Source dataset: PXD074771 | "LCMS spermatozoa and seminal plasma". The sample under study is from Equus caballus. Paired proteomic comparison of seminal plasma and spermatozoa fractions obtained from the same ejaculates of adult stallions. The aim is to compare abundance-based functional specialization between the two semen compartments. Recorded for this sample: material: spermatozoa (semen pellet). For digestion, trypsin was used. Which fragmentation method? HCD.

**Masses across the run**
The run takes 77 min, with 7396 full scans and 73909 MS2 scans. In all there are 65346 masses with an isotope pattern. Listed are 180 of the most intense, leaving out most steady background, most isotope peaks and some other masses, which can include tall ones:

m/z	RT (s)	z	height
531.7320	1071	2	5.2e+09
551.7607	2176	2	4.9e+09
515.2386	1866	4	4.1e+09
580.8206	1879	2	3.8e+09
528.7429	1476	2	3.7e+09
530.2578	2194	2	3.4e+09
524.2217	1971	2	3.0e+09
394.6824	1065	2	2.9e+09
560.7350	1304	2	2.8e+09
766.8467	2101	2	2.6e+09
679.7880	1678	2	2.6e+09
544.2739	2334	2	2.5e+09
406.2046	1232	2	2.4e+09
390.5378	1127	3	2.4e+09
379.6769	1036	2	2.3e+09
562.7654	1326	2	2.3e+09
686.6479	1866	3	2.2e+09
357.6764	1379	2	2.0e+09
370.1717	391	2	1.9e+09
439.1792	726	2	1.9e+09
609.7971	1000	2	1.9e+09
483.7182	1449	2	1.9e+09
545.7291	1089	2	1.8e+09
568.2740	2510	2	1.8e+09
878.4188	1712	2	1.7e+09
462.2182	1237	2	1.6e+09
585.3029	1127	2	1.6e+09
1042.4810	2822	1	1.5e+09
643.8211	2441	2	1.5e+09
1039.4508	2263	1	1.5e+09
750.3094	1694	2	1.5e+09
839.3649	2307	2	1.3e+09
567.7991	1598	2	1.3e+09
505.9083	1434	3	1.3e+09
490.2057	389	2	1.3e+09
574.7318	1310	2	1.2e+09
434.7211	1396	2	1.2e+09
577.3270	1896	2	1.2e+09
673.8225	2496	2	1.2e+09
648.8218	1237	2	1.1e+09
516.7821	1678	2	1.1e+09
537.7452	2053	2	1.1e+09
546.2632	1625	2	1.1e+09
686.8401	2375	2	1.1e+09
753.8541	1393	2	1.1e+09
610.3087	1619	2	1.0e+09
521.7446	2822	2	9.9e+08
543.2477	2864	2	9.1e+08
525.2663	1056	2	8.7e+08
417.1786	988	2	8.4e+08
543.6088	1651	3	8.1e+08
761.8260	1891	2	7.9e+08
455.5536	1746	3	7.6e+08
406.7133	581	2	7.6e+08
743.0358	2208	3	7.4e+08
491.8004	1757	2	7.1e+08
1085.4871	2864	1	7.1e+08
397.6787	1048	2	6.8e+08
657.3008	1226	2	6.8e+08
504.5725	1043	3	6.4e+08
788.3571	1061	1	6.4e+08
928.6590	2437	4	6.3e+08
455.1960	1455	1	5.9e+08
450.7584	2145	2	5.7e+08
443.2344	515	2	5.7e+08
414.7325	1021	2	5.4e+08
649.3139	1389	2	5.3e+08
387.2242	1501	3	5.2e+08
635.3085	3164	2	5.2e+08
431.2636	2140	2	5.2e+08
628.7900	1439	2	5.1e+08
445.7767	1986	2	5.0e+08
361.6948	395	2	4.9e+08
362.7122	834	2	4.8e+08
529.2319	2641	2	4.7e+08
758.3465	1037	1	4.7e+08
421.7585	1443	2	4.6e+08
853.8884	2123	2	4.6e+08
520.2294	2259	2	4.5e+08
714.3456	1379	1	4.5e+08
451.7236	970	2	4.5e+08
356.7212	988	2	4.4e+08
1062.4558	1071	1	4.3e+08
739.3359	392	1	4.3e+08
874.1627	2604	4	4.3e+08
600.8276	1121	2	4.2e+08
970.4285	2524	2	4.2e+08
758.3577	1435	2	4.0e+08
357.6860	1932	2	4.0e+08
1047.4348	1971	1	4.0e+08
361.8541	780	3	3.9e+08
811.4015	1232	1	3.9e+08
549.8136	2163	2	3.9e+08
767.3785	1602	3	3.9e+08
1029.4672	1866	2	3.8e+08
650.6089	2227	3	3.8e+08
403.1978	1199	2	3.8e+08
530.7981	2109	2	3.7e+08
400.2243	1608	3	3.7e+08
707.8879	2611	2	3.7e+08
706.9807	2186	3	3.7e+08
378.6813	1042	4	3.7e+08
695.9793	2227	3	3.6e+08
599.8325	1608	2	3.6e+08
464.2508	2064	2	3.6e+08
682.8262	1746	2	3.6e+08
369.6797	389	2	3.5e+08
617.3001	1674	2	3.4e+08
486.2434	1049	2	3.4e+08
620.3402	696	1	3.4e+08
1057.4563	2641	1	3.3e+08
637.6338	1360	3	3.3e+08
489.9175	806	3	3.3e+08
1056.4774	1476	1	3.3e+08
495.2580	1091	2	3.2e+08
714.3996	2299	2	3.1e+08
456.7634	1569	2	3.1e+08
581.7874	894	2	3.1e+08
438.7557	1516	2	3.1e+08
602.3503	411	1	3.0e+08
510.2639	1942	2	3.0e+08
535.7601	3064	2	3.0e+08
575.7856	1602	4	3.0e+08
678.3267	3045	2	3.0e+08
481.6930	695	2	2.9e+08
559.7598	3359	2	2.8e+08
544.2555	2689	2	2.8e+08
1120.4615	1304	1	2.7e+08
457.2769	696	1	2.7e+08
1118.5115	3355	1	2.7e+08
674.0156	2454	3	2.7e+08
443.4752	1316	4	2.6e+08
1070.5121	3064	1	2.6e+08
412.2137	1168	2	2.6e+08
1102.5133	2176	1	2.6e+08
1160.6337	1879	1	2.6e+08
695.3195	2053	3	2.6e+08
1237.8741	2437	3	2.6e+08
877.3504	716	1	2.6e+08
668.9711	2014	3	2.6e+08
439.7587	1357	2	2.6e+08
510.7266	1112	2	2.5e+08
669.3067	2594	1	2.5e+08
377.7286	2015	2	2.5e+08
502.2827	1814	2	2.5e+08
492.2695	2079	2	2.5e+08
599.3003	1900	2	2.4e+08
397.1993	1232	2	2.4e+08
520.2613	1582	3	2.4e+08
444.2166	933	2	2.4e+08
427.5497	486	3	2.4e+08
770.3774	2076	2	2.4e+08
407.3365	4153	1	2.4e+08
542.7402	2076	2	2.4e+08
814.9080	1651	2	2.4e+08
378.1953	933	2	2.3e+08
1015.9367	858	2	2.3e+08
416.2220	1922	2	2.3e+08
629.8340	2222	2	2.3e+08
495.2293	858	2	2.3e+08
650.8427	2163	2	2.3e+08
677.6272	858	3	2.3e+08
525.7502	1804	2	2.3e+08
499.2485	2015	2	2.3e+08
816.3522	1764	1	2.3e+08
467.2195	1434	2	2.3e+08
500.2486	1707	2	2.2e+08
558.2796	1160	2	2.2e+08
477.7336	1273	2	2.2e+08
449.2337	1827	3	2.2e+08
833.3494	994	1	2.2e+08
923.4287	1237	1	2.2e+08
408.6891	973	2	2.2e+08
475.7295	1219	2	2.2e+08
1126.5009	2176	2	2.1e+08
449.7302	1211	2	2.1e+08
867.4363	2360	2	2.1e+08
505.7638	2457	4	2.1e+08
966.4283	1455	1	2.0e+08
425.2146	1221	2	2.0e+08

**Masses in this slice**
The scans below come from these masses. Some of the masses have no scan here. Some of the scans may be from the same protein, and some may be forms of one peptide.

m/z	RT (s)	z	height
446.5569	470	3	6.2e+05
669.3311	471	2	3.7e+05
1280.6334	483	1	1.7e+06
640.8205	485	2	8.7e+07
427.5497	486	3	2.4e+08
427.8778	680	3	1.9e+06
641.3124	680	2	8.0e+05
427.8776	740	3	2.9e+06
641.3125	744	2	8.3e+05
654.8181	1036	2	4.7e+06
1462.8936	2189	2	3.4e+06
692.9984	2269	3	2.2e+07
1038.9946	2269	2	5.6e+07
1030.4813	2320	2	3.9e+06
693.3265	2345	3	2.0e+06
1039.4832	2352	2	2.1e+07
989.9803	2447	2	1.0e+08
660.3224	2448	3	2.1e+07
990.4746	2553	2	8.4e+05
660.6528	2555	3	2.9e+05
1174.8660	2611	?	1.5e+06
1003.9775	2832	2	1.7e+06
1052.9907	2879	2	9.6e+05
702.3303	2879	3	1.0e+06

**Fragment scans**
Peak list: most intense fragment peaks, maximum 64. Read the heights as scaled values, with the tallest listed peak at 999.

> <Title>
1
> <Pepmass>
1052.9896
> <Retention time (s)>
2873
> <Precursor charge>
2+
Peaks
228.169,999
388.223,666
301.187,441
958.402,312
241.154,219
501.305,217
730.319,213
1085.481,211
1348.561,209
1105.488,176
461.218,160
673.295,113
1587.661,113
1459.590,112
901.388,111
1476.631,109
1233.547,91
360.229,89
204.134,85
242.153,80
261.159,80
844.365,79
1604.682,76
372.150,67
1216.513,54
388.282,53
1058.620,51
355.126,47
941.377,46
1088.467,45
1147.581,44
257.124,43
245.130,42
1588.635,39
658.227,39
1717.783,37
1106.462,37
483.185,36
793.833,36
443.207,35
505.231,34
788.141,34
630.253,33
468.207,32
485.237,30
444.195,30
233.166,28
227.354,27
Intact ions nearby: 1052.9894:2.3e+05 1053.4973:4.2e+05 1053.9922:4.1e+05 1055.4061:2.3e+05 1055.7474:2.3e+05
Matched peaks: 204.134 [y2 +GK] | 301.187 [y3 +P] | 461.218 [y4 +C[Carbamidomethyl]] | 673.295 [y6 +PD] | 730.319 [y7 +G] | 844.365 [y8 +N] | 901.388 [y9 +G] | 958.402 [y10 +G] | 1105.488 [y11 +F] | 1233.547 [y12 +Q] | 1348.561 [y13 +D] | 1476.631 [y14 +Q] | 1604.682 [y15 +Q] | 1717.783 [y16 +L] | 241.154 [b2 +[Formyl]-VL] | 388.223 [b3 +F] | 501.305 [b4 +L] | 1147.581 [b9] | 443.207 [y4-18] | 444.195 [y4-17] | 941.377 [y10-17] | 1216.513 [y12-17] | 1459.590 [y14-17] | 1587.661 [y15-17] | 793.833 [y15-18^2+] | 360.229 [a3] | 233.166 [internal LF-28] | 257.124 [internal QQ] | 261.159 [internal LF] | 372.150 [internal QQD] | 485.237 [internal LQQD]
Leading candidate: [Formyl]-VLFLQQDQFGGNGPDC[Carbamidomethyl]PGK
Posterior probability: 0.85
Other candidates: something unlisted - 0.15

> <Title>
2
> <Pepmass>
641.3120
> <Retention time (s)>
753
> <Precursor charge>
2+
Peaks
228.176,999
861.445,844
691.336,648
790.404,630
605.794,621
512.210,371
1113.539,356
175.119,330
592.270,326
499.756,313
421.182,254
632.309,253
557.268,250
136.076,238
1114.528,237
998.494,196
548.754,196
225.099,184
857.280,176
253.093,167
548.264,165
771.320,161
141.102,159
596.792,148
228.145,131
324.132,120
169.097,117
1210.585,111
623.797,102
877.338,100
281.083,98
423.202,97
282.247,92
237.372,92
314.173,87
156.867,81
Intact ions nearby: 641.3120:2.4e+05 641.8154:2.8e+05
Matched peaks: 175.119 [y1 +R] | 592.270 [y5] | 691.336 [y6 +V] | 790.404 [y7 +V] | 861.445 [y8 +A] | 998.494 [y9 +H] | 499.756 [y9^2+] | 1113.539 [y10 +N[Deamidated]] | 557.268 [y10^2+] | 1210.585 [y11 +P] | 605.794 [y11^2+] | 169.097 [b2 +AP] | 421.182 [b4 +N[Deamidated]H] | 548.264 [y10-18^2+] | 548.754 [y10-17^2+] | 596.792 [y11-18^2+] | 141.102 [a2] | 632.309 [precursor-18^2+] | 225.099 [internal N[Deamidated]H-28] | 253.093 [internal N[Deamidated]H] | 324.132 [internal N[Deamidated]HA]
Leading candidate: APN[Deamidated]HAVVSQSDR
Posterior probability: 0.99

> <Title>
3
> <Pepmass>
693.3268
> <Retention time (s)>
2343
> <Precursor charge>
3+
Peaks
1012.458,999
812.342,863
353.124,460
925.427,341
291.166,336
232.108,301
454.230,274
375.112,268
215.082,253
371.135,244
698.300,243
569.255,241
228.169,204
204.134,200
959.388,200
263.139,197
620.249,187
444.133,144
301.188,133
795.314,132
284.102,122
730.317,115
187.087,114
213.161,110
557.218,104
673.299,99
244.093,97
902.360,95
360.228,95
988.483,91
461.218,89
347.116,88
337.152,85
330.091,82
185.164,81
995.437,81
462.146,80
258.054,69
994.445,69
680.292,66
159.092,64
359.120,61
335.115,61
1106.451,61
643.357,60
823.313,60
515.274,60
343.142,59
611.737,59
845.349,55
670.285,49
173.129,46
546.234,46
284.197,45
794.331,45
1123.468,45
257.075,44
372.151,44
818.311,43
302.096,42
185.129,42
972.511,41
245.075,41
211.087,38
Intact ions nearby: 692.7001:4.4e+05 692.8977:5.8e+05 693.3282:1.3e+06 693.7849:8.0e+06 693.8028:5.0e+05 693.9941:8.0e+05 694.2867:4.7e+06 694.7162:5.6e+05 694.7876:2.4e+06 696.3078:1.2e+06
Compared with scan 1, the neutral mass is about 27.01 Da lighter. Recurring here: scan 1's y2, y3, y4, y6 and y7.
Matched peaks: 204.134 [y2 +GK] | 301.188 [y3 +P] | 461.218 [y4 +C[Carbamidomethyl]] | 673.299 [y6 +PD] | 337.152 [y6^2+] | 730.317 [y7 +G] | 845.349 [y8 +N[Deamidated]] | 902.360 [y9 +G] | 959.388 [y10 +G] | 1106.451 [y11 +F] | 213.161 [b2 +VL] | 360.228 [b3 +F] | 972.511 [b8] | 794.331 [y15-18^2+] | 185.164 [a2]
Leading candidate: VLFLQQDQFGGN[Deamidated]GPDC[Carbamidomethyl]PGK
Posterior probability: 0.99

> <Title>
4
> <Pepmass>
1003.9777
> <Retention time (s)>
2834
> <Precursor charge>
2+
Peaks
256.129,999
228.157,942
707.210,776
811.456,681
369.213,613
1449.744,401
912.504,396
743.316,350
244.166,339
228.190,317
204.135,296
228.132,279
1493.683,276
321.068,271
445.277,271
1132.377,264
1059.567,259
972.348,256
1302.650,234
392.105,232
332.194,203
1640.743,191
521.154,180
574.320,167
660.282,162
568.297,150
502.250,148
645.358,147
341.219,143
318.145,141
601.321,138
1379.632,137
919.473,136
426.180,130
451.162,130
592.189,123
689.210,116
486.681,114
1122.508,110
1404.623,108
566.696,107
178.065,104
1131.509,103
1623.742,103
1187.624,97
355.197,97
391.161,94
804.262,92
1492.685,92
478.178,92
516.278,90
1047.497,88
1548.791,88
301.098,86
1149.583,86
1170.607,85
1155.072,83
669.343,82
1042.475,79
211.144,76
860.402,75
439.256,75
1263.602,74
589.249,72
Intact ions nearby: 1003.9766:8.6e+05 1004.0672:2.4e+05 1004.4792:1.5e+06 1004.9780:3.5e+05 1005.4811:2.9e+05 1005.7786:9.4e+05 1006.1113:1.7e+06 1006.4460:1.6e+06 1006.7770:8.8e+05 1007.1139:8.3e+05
Matched peaks: 204.135 [y2 +GK] | 332.194 [y3 +Q] | 445.277 [y4 +L] | 574.320 [y5 +E] | 645.358 [y6 +A] | 256.129 [b2 +[Formyl]-NL] | 369.213 [b3 +L] | 516.278 [b4 +F] | 228.132 [a2] | 341.219 [a3]
Leading candidate: [Formyl]-NLLFNDNTEC[Carbamidomethyl]LAELQGK
Posterior probability: 0.90

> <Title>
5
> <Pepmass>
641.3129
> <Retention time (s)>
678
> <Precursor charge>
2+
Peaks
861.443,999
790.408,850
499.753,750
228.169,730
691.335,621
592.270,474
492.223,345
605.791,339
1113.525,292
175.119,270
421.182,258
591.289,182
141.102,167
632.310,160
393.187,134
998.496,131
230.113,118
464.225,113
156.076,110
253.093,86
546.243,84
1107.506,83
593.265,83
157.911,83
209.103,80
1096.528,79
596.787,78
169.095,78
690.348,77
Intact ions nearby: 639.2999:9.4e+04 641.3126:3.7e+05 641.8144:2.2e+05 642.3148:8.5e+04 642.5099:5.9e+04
The same precursor as scan 2. The peaks in common include that scan's y5, y6, y7, y8, y9, y9^2+, y10 and y11^2+.
Matched peaks: 175.119 [y1 +R] | 592.270 [y5] | 691.335 [y6 +V] | 790.408 [y7 +V] | 861.443 [y8 +A] | 998.496 [y9 +H] | 499.753 [y9^2+] | 1113.525 [y10 +N[Deamidated]] | 605.791 [y11^2+ +P] | 169.095 [b2 +AP] | 421.182 [b4 +N[Deamidated]H] | 492.223 [b5 +A] | 591.289 [b6 +V] | 690.348 [b7 +V] | 1107.506 [b11] | 596.787 [y11-18^2+] | 141.102 [a2] | 393.187 [a4] | 464.225 [a5] | 632.310 [precursor-18^2+] | 209.103 [internal HA] | 253.093 [internal N[Deamidated]H]
Leading candidate: APN[Deamidated]HAVVSQSDR
Posterior probability: 0.99

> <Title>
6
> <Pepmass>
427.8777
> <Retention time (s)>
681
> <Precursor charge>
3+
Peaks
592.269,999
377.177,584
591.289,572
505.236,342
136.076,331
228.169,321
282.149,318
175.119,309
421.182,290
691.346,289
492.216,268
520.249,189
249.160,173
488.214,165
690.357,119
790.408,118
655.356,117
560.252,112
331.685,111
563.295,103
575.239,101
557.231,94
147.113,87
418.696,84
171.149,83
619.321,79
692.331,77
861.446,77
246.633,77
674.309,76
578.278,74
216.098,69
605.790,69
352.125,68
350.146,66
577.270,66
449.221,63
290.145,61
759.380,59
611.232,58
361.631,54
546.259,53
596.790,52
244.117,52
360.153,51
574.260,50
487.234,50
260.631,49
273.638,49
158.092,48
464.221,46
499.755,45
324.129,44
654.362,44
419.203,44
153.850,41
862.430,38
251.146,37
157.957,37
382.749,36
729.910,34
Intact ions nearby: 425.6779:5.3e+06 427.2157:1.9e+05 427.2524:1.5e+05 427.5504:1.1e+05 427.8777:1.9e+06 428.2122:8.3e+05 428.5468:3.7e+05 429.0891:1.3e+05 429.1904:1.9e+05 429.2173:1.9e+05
Same neutral mass as scan 5, in a different charge state and at about the same time. The peaks in common include that scan's b6, b7, y1, y5, y7, y8, y9^2+ and y11^2+.
Matched peaks: 175.119 [y1 +R] | 290.145 [y2 +D] | 377.177 [y3 +S] | 505.236 [y4 +Q] | 592.269 [y5 +S] | 790.408 [y7 +VV] | 861.446 [y8 +A] | 499.755 [y9^2+ +H] | 605.790 [y11^2+ +PN[Deamidated]] | 421.182 [b4] | 492.216 [b5 +A] | 591.289 [b6 +V] | 690.357 [b7 +V] | 158.092 [y1-17] | 360.153 [y3-17] | 488.214 [y4-17] | 244.117 [y4-18^2+] | 575.239 [y5-17] | 674.309 [y6-17] | 596.790 [y11-18^2+] | 574.260 [b6-17] | 759.380 [b8-18] | 563.295 [a6] | 216.098 [internal SQ] | 324.129 [internal N[Deamidated]HA] | 350.146 [internal PN[Deamidated]H] | 520.249 [internal PN[Deamidated]HAV] | 619.321 [internal PN[Deamidated]HAVV]
Leading candidate: APN[Deamidated]HAVVSQSDR
Posterior probability: 0.95

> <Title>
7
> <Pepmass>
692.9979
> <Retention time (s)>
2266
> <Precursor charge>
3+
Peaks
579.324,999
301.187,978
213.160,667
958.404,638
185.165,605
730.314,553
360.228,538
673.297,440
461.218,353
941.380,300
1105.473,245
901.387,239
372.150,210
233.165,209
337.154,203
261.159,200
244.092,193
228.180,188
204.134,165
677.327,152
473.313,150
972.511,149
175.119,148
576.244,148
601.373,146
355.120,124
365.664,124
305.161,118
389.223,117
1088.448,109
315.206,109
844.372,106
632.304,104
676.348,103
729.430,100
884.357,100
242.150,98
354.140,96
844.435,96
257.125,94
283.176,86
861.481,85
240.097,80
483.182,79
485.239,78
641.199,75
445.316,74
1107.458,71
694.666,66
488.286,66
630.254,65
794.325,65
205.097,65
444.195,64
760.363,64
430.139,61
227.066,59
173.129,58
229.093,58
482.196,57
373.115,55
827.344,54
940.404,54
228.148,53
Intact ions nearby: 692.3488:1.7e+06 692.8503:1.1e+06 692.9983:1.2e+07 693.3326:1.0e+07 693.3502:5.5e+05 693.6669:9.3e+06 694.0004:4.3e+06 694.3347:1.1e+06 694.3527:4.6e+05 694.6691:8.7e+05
Against scan 3, the neutral mass is about 0.99 Da lighter. Shared peaks include scan 3's b3, b8, y2, y3, y4, y6, y6^2+ and y7. Shifted by that mass: scan 3's y9 to 901.387, y10 to 958.404, y11 to 1105.473.
Matched peaks: 204.134 [y2 +GK] | 301.187 [y3 +P] | 461.218 [y4 +C[Carbamidomethyl]] | 576.244 [y5 +D] | 673.297 [y6 +P] | 337.154 [y6^2+] | 730.314 [y7 +G] | 365.664 [y7^2+] | 901.387 [y9 +GN] | 958.404 [y10 +G] | 1105.473 [y11 +F] | 213.160 [b2 +VL] | 360.228 [b3 +F] | 473.313 [b4 +L] | 601.373 [b5 +Q] | 729.430 [b6 +Q] | 972.511 [b8 +DQ] | 283.176 [y3-18] | 444.195 [y4-17] | 884.357 [y9-17] | 941.380 [y10-17] | 1088.448 [y11-17] | 794.325 [y15-17^2+] | 185.165 [a2] | 445.316 [a4] | 205.097 [internal FG] | 229.093 [internal GGN] | 233.165 [internal LF-28] | 242.150 [internal LQ] | 244.092 [internal QD] | 257.125 [internal QQ] | 261.159 [internal LF] | 372.150 [internal QQD] | 373.115 [internal PDC[Carbamidomethyl]] | 430.139 [internal GPDC[Carbamidomethyl]] | 485.239 [internal LQQD]
Leading candidate: VLFLQQDQFGGNGPDC[Carbamidomethyl]PGK
Posterior probability: 0.99

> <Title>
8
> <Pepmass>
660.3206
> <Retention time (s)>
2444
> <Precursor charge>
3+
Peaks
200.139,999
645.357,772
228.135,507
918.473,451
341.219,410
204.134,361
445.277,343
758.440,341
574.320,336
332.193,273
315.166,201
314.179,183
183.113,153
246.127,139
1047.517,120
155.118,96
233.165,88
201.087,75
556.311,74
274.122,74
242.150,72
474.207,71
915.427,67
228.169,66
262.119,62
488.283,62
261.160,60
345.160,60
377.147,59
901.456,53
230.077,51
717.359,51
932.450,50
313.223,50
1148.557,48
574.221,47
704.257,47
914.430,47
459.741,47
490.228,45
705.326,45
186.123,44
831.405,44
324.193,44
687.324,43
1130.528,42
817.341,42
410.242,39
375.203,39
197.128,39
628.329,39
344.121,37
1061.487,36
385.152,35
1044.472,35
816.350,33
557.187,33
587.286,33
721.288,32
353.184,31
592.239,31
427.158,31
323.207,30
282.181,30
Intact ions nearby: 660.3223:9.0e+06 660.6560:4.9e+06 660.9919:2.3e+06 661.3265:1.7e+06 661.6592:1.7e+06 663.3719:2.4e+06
Relative to scan 4, the neutral mass is about 28.00 Da lighter. The peaks in common include that scan's y2, y3, y4, y5 and y6. Moved by the same mass: that scan's b2 to 228.135, b3 to 341.219, b4 to 488.283.
Matched peaks: 204.134 [y2 +GK] | 332.193 [y3 +Q] | 445.277 [y4 +L] | 574.320 [y5 +E] | 645.357 [y6 +A] | 758.440 [y7 +L] | 918.473 [y8 +C[Carbamidomethyl]] | 459.741 [y8^2+] | 1047.517 [y9 +E] | 1148.557 [y10 +T] | 228.135 [b2 +NL] | 341.219 [b3 +L] | 488.283 [b4 +F] | 717.359 [b6 +ND] | 831.405 [b7 +N] | 932.450 [b8 +T] | 1061.487 [b9 +E] | 186.123 [y2-18] | 315.166 [y3-17] | 556.311 [y5-18] | 628.329 [y6-17] | 314.179 [y6-18^2+] | 323.207 [b3-18] | 324.193 [b3-17] | 914.430 [b8-18] | 915.427 [b8-17] | 1044.472 [b9-17] | 200.139 [a2] | 313.223 [a3] | 201.087 [internal AE] | 230.077 [internal ND] | 233.165 [internal LF-28] | 242.150 [internal LQ] | 246.127 [internal C[Carbamidomethyl]L-28] | 261.160 [internal LF] | 262.119 [internal FN] | 274.122 [internal C[Carbamidomethyl]L] | 344.121 [internal NDN] | 345.160 [internal C[Carbamidomethyl]LA] | 375.203 [internal LFN] | 377.147 [internal FND] | 490.228 [internal LFND]
Leading candidate: NLLFNDNTEC[Carbamidomethyl]LAELQGK
Posterior probability: 0.99

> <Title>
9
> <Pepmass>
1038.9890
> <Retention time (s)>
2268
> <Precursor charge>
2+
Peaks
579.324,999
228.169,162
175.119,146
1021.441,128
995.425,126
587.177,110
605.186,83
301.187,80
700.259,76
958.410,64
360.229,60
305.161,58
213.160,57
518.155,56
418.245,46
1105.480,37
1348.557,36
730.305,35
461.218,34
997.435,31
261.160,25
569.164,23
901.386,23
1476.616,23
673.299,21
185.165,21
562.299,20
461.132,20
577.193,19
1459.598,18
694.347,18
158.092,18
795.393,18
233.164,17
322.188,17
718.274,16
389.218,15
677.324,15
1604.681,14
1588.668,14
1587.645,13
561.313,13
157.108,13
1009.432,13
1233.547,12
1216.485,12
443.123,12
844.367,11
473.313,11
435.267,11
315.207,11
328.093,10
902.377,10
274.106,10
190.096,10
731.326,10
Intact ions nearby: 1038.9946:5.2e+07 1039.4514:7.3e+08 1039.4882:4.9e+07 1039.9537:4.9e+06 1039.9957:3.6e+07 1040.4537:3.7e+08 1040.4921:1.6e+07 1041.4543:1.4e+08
Same neutral mass as scan 7, in a different charge state and at about the same time. Recurring here: that scan's b3, b4, y3, y4, y6, y9, y10 and y11.
Matched peaks: 301.187 [y3 +PGK] | 461.218 [y4 +C[Carbamidomethyl]] | 673.299 [y6 +PD] | 844.367 [y8 +NG] | 901.386 [y9 +G] | 958.410 [y10 +G] | 1105.480 [y11 +F] | 1233.547 [y12 +Q] | 1348.557 [y13 +D] | 1476.616 [y14 +Q] | 1604.681 [y15 +Q] | 213.160 [b2 +VL] | 360.229 [b3 +F] | 473.313 [b4 +L] | 1459.598 [y14-17] | 1587.645 [y15-17] | 185.165 [a2]
Leading candidate: VLFLQQDQFGGNGPDC[Carbamidomethyl]PGK
Posterior probability: 0.90

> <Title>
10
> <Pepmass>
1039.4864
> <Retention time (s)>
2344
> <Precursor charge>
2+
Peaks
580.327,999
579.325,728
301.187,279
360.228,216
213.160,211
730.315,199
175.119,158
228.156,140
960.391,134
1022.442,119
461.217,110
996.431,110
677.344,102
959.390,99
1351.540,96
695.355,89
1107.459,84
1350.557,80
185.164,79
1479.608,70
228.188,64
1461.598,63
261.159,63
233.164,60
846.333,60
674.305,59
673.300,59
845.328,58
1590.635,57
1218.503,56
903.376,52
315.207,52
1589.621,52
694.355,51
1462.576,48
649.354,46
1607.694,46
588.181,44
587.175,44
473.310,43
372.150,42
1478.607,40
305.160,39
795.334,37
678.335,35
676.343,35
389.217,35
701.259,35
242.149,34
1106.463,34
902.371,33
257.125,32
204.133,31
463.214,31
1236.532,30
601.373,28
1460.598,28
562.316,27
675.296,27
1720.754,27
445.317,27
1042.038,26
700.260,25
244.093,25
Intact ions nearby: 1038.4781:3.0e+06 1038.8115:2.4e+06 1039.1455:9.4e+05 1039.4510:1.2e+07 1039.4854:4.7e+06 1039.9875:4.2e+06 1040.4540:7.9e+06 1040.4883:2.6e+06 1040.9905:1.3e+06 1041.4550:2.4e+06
The same neutral mass as scan 3, in a different charge state and at about the same time. Recurring here: scan 3's y2, y3, y4, y6, y7, y9, y10 and y11.
Matched peaks: 204.133 [y2 +GK] | 301.187 [y3 +P] | 461.217 [y4 +C[Carbamidomethyl]] | 673.300 [y6 +PD] | 730.315 [y7 +G] | 902.371 [y9 +GN[Deamidated]] | 959.390 [y10 +G] | 1106.463 [y11 +F] | 213.160 [b2 +VL] | 360.228 [b3 +F] | 473.310 [b4 +L] | 601.373 [b5 +Q] | 1460.598 [y14-17] | 185.164 [a2] | 445.317 [a4] | 372.150 [internal QQD] | 389.217 [internal FLQ]
Leading candidate: VLFLQQDQFGGN[Deamidated]GPDC[Carbamidomethyl]PGK
Posterior probability: 0.98

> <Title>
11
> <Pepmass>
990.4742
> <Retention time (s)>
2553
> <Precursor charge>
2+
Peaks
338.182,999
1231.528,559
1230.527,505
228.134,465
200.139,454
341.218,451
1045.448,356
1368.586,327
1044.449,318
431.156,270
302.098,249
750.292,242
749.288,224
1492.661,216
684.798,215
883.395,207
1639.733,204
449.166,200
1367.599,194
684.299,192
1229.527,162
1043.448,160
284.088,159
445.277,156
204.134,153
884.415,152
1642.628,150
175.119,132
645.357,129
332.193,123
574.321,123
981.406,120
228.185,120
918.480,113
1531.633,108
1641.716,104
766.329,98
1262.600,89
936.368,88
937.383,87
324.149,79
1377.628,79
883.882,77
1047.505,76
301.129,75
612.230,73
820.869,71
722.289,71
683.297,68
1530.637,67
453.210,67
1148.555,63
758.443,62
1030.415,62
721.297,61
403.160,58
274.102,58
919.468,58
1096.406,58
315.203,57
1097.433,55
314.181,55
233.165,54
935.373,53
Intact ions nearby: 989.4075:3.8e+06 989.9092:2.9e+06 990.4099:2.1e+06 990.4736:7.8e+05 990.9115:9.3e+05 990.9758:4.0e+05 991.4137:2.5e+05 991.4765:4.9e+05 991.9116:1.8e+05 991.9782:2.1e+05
Compared with scan 8, the neutral mass is about 0.99 Da heavier. Shared peaks include that scan's y3, y4, y5, y6, y7, y8, y9 and y10.
Matched peaks: 204.134 [y2 +GK] | 332.193 [y3 +Q] | 445.277 [y4 +L] | 574.321 [y5 +E] | 645.357 [y6 +A] | 758.443 [y7 +L] | 918.480 [y8 +C[Carbamidomethyl]] | 1047.505 [y9 +E] | 1148.555 [y10 +T] | 1262.600 [y11 +N] | 1377.628 [y12 +D] | 1492.661 [y13 +N[Deamidated]] | 1639.733 [y14 +F] | 228.134 [b2 +NL] | 341.218 [b3 +L] | 314.181 [y3-18] | 1044.449 [b9-18] | 1045.448 [b9-17] | 200.139 [a2]
Leading candidate: NLLFN[Deamidated]DNTEC[Carbamidomethyl]LAELQGK
Posterior probability: 0.99

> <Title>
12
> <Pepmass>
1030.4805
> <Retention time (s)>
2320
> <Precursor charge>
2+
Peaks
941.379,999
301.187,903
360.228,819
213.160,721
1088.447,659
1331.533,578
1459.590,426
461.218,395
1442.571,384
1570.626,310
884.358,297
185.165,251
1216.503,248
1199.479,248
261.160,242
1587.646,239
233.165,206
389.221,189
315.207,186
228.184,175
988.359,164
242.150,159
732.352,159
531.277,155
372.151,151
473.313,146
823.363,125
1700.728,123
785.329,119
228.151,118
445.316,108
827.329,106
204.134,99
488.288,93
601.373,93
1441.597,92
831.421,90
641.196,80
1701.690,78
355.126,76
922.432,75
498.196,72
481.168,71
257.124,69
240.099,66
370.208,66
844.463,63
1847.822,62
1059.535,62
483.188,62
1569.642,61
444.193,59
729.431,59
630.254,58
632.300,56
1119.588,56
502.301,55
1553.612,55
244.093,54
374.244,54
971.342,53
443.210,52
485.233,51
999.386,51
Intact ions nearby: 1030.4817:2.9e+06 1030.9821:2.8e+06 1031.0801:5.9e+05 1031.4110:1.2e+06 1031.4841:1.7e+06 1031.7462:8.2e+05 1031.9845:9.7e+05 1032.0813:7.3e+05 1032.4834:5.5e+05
Against scan 9, this peptide measures about 17.02 Da lighter. Shared peaks include that scan's b2, b3, b4, y3 and y4. Shifted by that mass: scan 9's y9 to 884.358, y10 to 941.379, y11 to 1088.447, y12 to 1216.503, y13 to 1331.533.
Matched peaks: 204.134 [y2 +GK] | 301.187 [y3 +P] | 461.218 [y4 +C[Carbamidomethyl]] | 827.329 [y8] | 884.358 [y9 +G] | 941.379 [y10 +G] | 1088.447 [y11 +F] | 1216.503 [y12 +Q] | 1331.533 [y13 +D] | 1459.590 [y14 +Q] | 1587.646 [y15 +Q] | 1700.728 [y16 +L] | 213.160 [b2 +VL] | 360.228 [b3 +F] | 473.313 [b4 +L] | 601.373 [b5 +Q] | 729.431 [b6 +Q] | 844.463 [b7 +D] | 1119.588 [b9 +QF] | 443.210 [y4-18] | 444.193 [y4-17] | 1199.479 [y12-17] | 1442.571 [y14-17] | 1569.642 [y15-18] | 1570.626 [y15-17] | 785.329 [y15-18^2+] | 185.165 [a2] | 445.316 [a4] | 233.165 [internal LF-28] | 242.150 [internal LQ] | 244.093 [internal QD] | 257.124 [internal QQ] | 261.160 [internal LF] | 370.208 [internal LQQ] | 372.151 [internal QQD] | 374.244 [internal LFL] | 389.221 [internal FLQ] | 485.233 [internal LQQD] | 502.301 [internal LFLQ]
Leading candidate: VLFLQQDQFGGN[Ammonia-loss]GPDC[Carbamidomethyl]PGK
Posterior probability: 0.70
Other candidates: something unlisted - 0.30

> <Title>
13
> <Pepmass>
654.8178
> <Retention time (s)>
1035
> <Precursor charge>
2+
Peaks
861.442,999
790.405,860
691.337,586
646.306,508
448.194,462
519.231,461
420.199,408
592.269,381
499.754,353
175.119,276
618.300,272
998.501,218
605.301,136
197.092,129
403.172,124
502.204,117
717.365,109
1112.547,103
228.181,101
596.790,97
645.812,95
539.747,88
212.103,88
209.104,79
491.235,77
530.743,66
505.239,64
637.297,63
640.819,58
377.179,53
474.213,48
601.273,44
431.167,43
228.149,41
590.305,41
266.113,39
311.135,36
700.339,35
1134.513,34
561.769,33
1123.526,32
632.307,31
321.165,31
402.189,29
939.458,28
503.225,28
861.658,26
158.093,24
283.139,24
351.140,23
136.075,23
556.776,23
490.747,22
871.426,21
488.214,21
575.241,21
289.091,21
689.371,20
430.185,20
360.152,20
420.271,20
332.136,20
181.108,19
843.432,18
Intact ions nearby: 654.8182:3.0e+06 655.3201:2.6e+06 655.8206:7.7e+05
Compared with scan 6, the neutral mass is about 27.01 Da heavier. The peaks in common include that scan's y1, y3, y4, y5, y7, y8 and y9^2+. Shifted by that mass: scan 6's b4 to 448.194, b5 to 519.231, b6 to 618.300, b7 to 717.365.
Matched peaks: 175.119 [y1 +R] | 377.179 [y3 +SD] | 505.239 [y4 +Q] | 592.269 [y5 +S] | 691.337 [y6 +V] | 790.405 [y7 +V] | 861.442 [y8 +A] | 998.501 [y9 +H] | 499.754 [y9^2+] | 1112.547 [y10 +N] | 556.776 [y10^2+] | 605.301 [y11^2+ +P] | 197.092 [b2 +[Formyl]-AP] | 311.135 [b3 +N] | 448.194 [b4 +H] | 519.231 [b5 +A] | 618.300 [b6 +V] | 717.365 [b7 +V] | 1134.513 [b11] | 158.093 [y1-17] | 360.152 [y3-17] | 488.214 [y4-17] | 575.241 [y5-17] | 843.432 [y8-18] | 490.747 [y9-18^2+] | 596.790 [y11-17^2+] | 430.185 [b4-18] | 431.167 [b4-17] | 502.204 [b5-17] | 601.273 [b6-17] | 700.339 [b7-17] | 283.139 [a3] | 420.199 [a4] | 491.235 [a5] | 590.305 [a6] | 689.371 [a7] | 645.812 [precursor-18^2+] | 646.306 [precursor-17^2+] | 181.108 [internal HA-28] | 209.104 [internal HA] | 212.103 [internal PN]
Leading candidate: [Formyl]-APNHAVVSQSDR
Posterior probability: 0.85
Other candidates: something unlisted - 0.15

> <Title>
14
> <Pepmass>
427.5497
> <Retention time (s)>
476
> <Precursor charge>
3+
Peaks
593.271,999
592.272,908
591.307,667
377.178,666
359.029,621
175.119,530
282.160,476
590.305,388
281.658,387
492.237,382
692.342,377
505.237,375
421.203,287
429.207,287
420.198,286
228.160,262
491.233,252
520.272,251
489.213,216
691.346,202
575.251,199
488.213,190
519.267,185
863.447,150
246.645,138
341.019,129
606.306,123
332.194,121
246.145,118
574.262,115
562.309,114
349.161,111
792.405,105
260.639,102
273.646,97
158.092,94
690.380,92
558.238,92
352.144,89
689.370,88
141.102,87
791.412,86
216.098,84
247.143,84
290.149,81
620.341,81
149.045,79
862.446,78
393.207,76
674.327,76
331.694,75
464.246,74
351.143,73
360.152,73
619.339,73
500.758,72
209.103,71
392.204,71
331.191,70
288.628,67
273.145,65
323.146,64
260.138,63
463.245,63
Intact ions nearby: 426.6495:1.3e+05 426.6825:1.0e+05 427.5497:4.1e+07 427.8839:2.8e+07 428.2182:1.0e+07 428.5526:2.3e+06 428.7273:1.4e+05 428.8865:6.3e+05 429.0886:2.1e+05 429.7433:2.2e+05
Against scan 2, this peptide measures about 0.98 Da lighter. The peaks in common include that scan's y1, y5 and y6. Moved by the same mass: scan 2's b4 to 420.198.
Matched peaks: 175.119 [y1 +R] | 290.149 [y2 +D] | 377.178 [y3 +S] | 505.237 [y4 +Q] | 592.272 [y5 +S] | 691.346 [y6 +V] | 420.198 [b4] | 491.233 [b5 +A] | 590.305 [b6 +V] | 689.370 [b7 +V] | 158.092 [y1-17] | 360.152 [y3-17] | 488.213 [y4-17] | 574.262 [y5-18] | 575.251 [y5-17] | 141.102 [a2] | 392.204 [a4] | 463.245 [a5] | 562.309 [a6] | 323.146 [internal NHA] | 349.161 [internal PNH] | 519.267 [internal PNHAV]
Leading candidate: APNHAVVSQSDR
Posterior probability: 0.99

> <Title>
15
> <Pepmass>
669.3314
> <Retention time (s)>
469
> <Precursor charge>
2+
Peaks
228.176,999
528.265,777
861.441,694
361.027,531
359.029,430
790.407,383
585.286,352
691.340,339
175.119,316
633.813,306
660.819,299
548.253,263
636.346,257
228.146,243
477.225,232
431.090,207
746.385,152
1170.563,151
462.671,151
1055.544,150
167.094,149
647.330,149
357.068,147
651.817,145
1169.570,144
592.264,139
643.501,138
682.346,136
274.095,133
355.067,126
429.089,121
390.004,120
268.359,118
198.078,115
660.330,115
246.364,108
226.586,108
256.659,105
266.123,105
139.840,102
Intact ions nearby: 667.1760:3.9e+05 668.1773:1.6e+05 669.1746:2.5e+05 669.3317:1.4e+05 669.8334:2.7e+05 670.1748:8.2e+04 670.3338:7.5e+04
Relative to scan 14, the neutral mass is about 57.02 Da heavier. Shared peaks include scan 14's y1, y5 and y6. Shifted by that mass: scan 14's b4 to 477.225, b5 to 548.253, b6 to 647.330, b7 to 746.385.
Matched peaks: 175.119 [y1 +R] | 592.264 [y5] | 691.340 [y6 +V] | 790.407 [y7 +V] | 861.441 [y8 +A] | 528.265 [y9^2+ +H[Carbamidomethyl]] | 1169.570 [y10 +N] | 585.286 [y10^2+] | 633.813 [y11^2+ +P] | 477.225 [b4] | 548.253 [b5 +A] | 647.330 [b6 +V] | 746.385 [b7 +V] | 660.330 [precursor-18^2+] | 660.819 [precursor-17^2+] | 266.123 [internal H[Carbamidomethyl]A] | 1170.563 [y10 13C]
Leading candidate: APNH[Carbamidomethyl]AVVSQSDR
Posterior probability: 0.90

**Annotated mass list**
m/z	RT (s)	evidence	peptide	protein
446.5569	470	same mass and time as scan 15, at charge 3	APNH[Carbamidomethyl]AVVSQSDR	LTF
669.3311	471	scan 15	APNH[Carbamidomethyl]AVVSQSDR	LTF
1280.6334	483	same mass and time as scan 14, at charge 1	APNHAVVSQSDR	LTF
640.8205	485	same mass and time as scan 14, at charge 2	APNHAVVSQSDR	LTF
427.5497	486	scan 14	APNHAVVSQSDR	LTF
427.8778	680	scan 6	APN[Deamidated]HAVVSQSDR	LTF
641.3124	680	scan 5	APN[Deamidated]HAVVSQSDR	LTF
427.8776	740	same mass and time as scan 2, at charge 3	APN[Deamidated]HAVVSQSDR	LTF
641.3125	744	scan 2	APN[Deamidated]HAVVSQSDR	LTF
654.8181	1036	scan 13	[Formyl]-APNHAVVSQSDR	LTF
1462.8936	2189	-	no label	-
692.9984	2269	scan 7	VLFLQQDQFGGNGPDC[Carbamidomethyl]PGK	LTF
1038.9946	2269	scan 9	VLFLQQDQFGGNGPDC[Carbamidomethyl]PGK	LTF
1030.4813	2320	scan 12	VLFLQQDQFGGN[Ammonia-loss]GPDC[Carbamidomethyl]PGK (uncertain)	LTF, if the peptide is right
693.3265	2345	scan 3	VLFLQQDQFGGN[Deamidated]GPDC[Carbamidomethyl]PGK	LTF
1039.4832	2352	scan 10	VLFLQQDQFGGN[Deamidated]GPDC[Carbamidomethyl]PGK	LTF
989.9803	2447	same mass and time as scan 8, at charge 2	NLLFNDNTEC[Carbamidomethyl]LAELQGK	LTF
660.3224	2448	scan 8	NLLFNDNTEC[Carbamidomethyl]LAELQGK	LTF
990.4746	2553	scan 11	NLLFN[Deamidated]DNTEC[Carbamidomethyl]LAELQGK	LTF
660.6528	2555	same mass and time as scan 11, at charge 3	NLLFN[Deamidated]DNTEC[Carbamidomethyl]LAELQGK	LTF
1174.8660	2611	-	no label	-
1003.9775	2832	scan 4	[Formyl]-NLLFNDNTEC[Carbamidomethyl]LAELQGK	LTF
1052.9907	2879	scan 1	[Formyl]-VLFLQQDQFGGNGPDC[Carbamidomethyl]PGK	LTF
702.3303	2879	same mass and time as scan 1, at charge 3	[Formyl]-VLFLQQDQFGGNGPDC[Carbamidomethyl]PGK	LTF

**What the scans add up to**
- Scans 1, 2, 3, 4, 5, 6, 7, 8, 9, 10, 11, 13, 14 and 15: 3 peptides of Lactotransferrin (LTF, O77811). These scans cover residues 598-609, 616-634 and 644-660 of its 695 residues. Scan 12 may belong here too.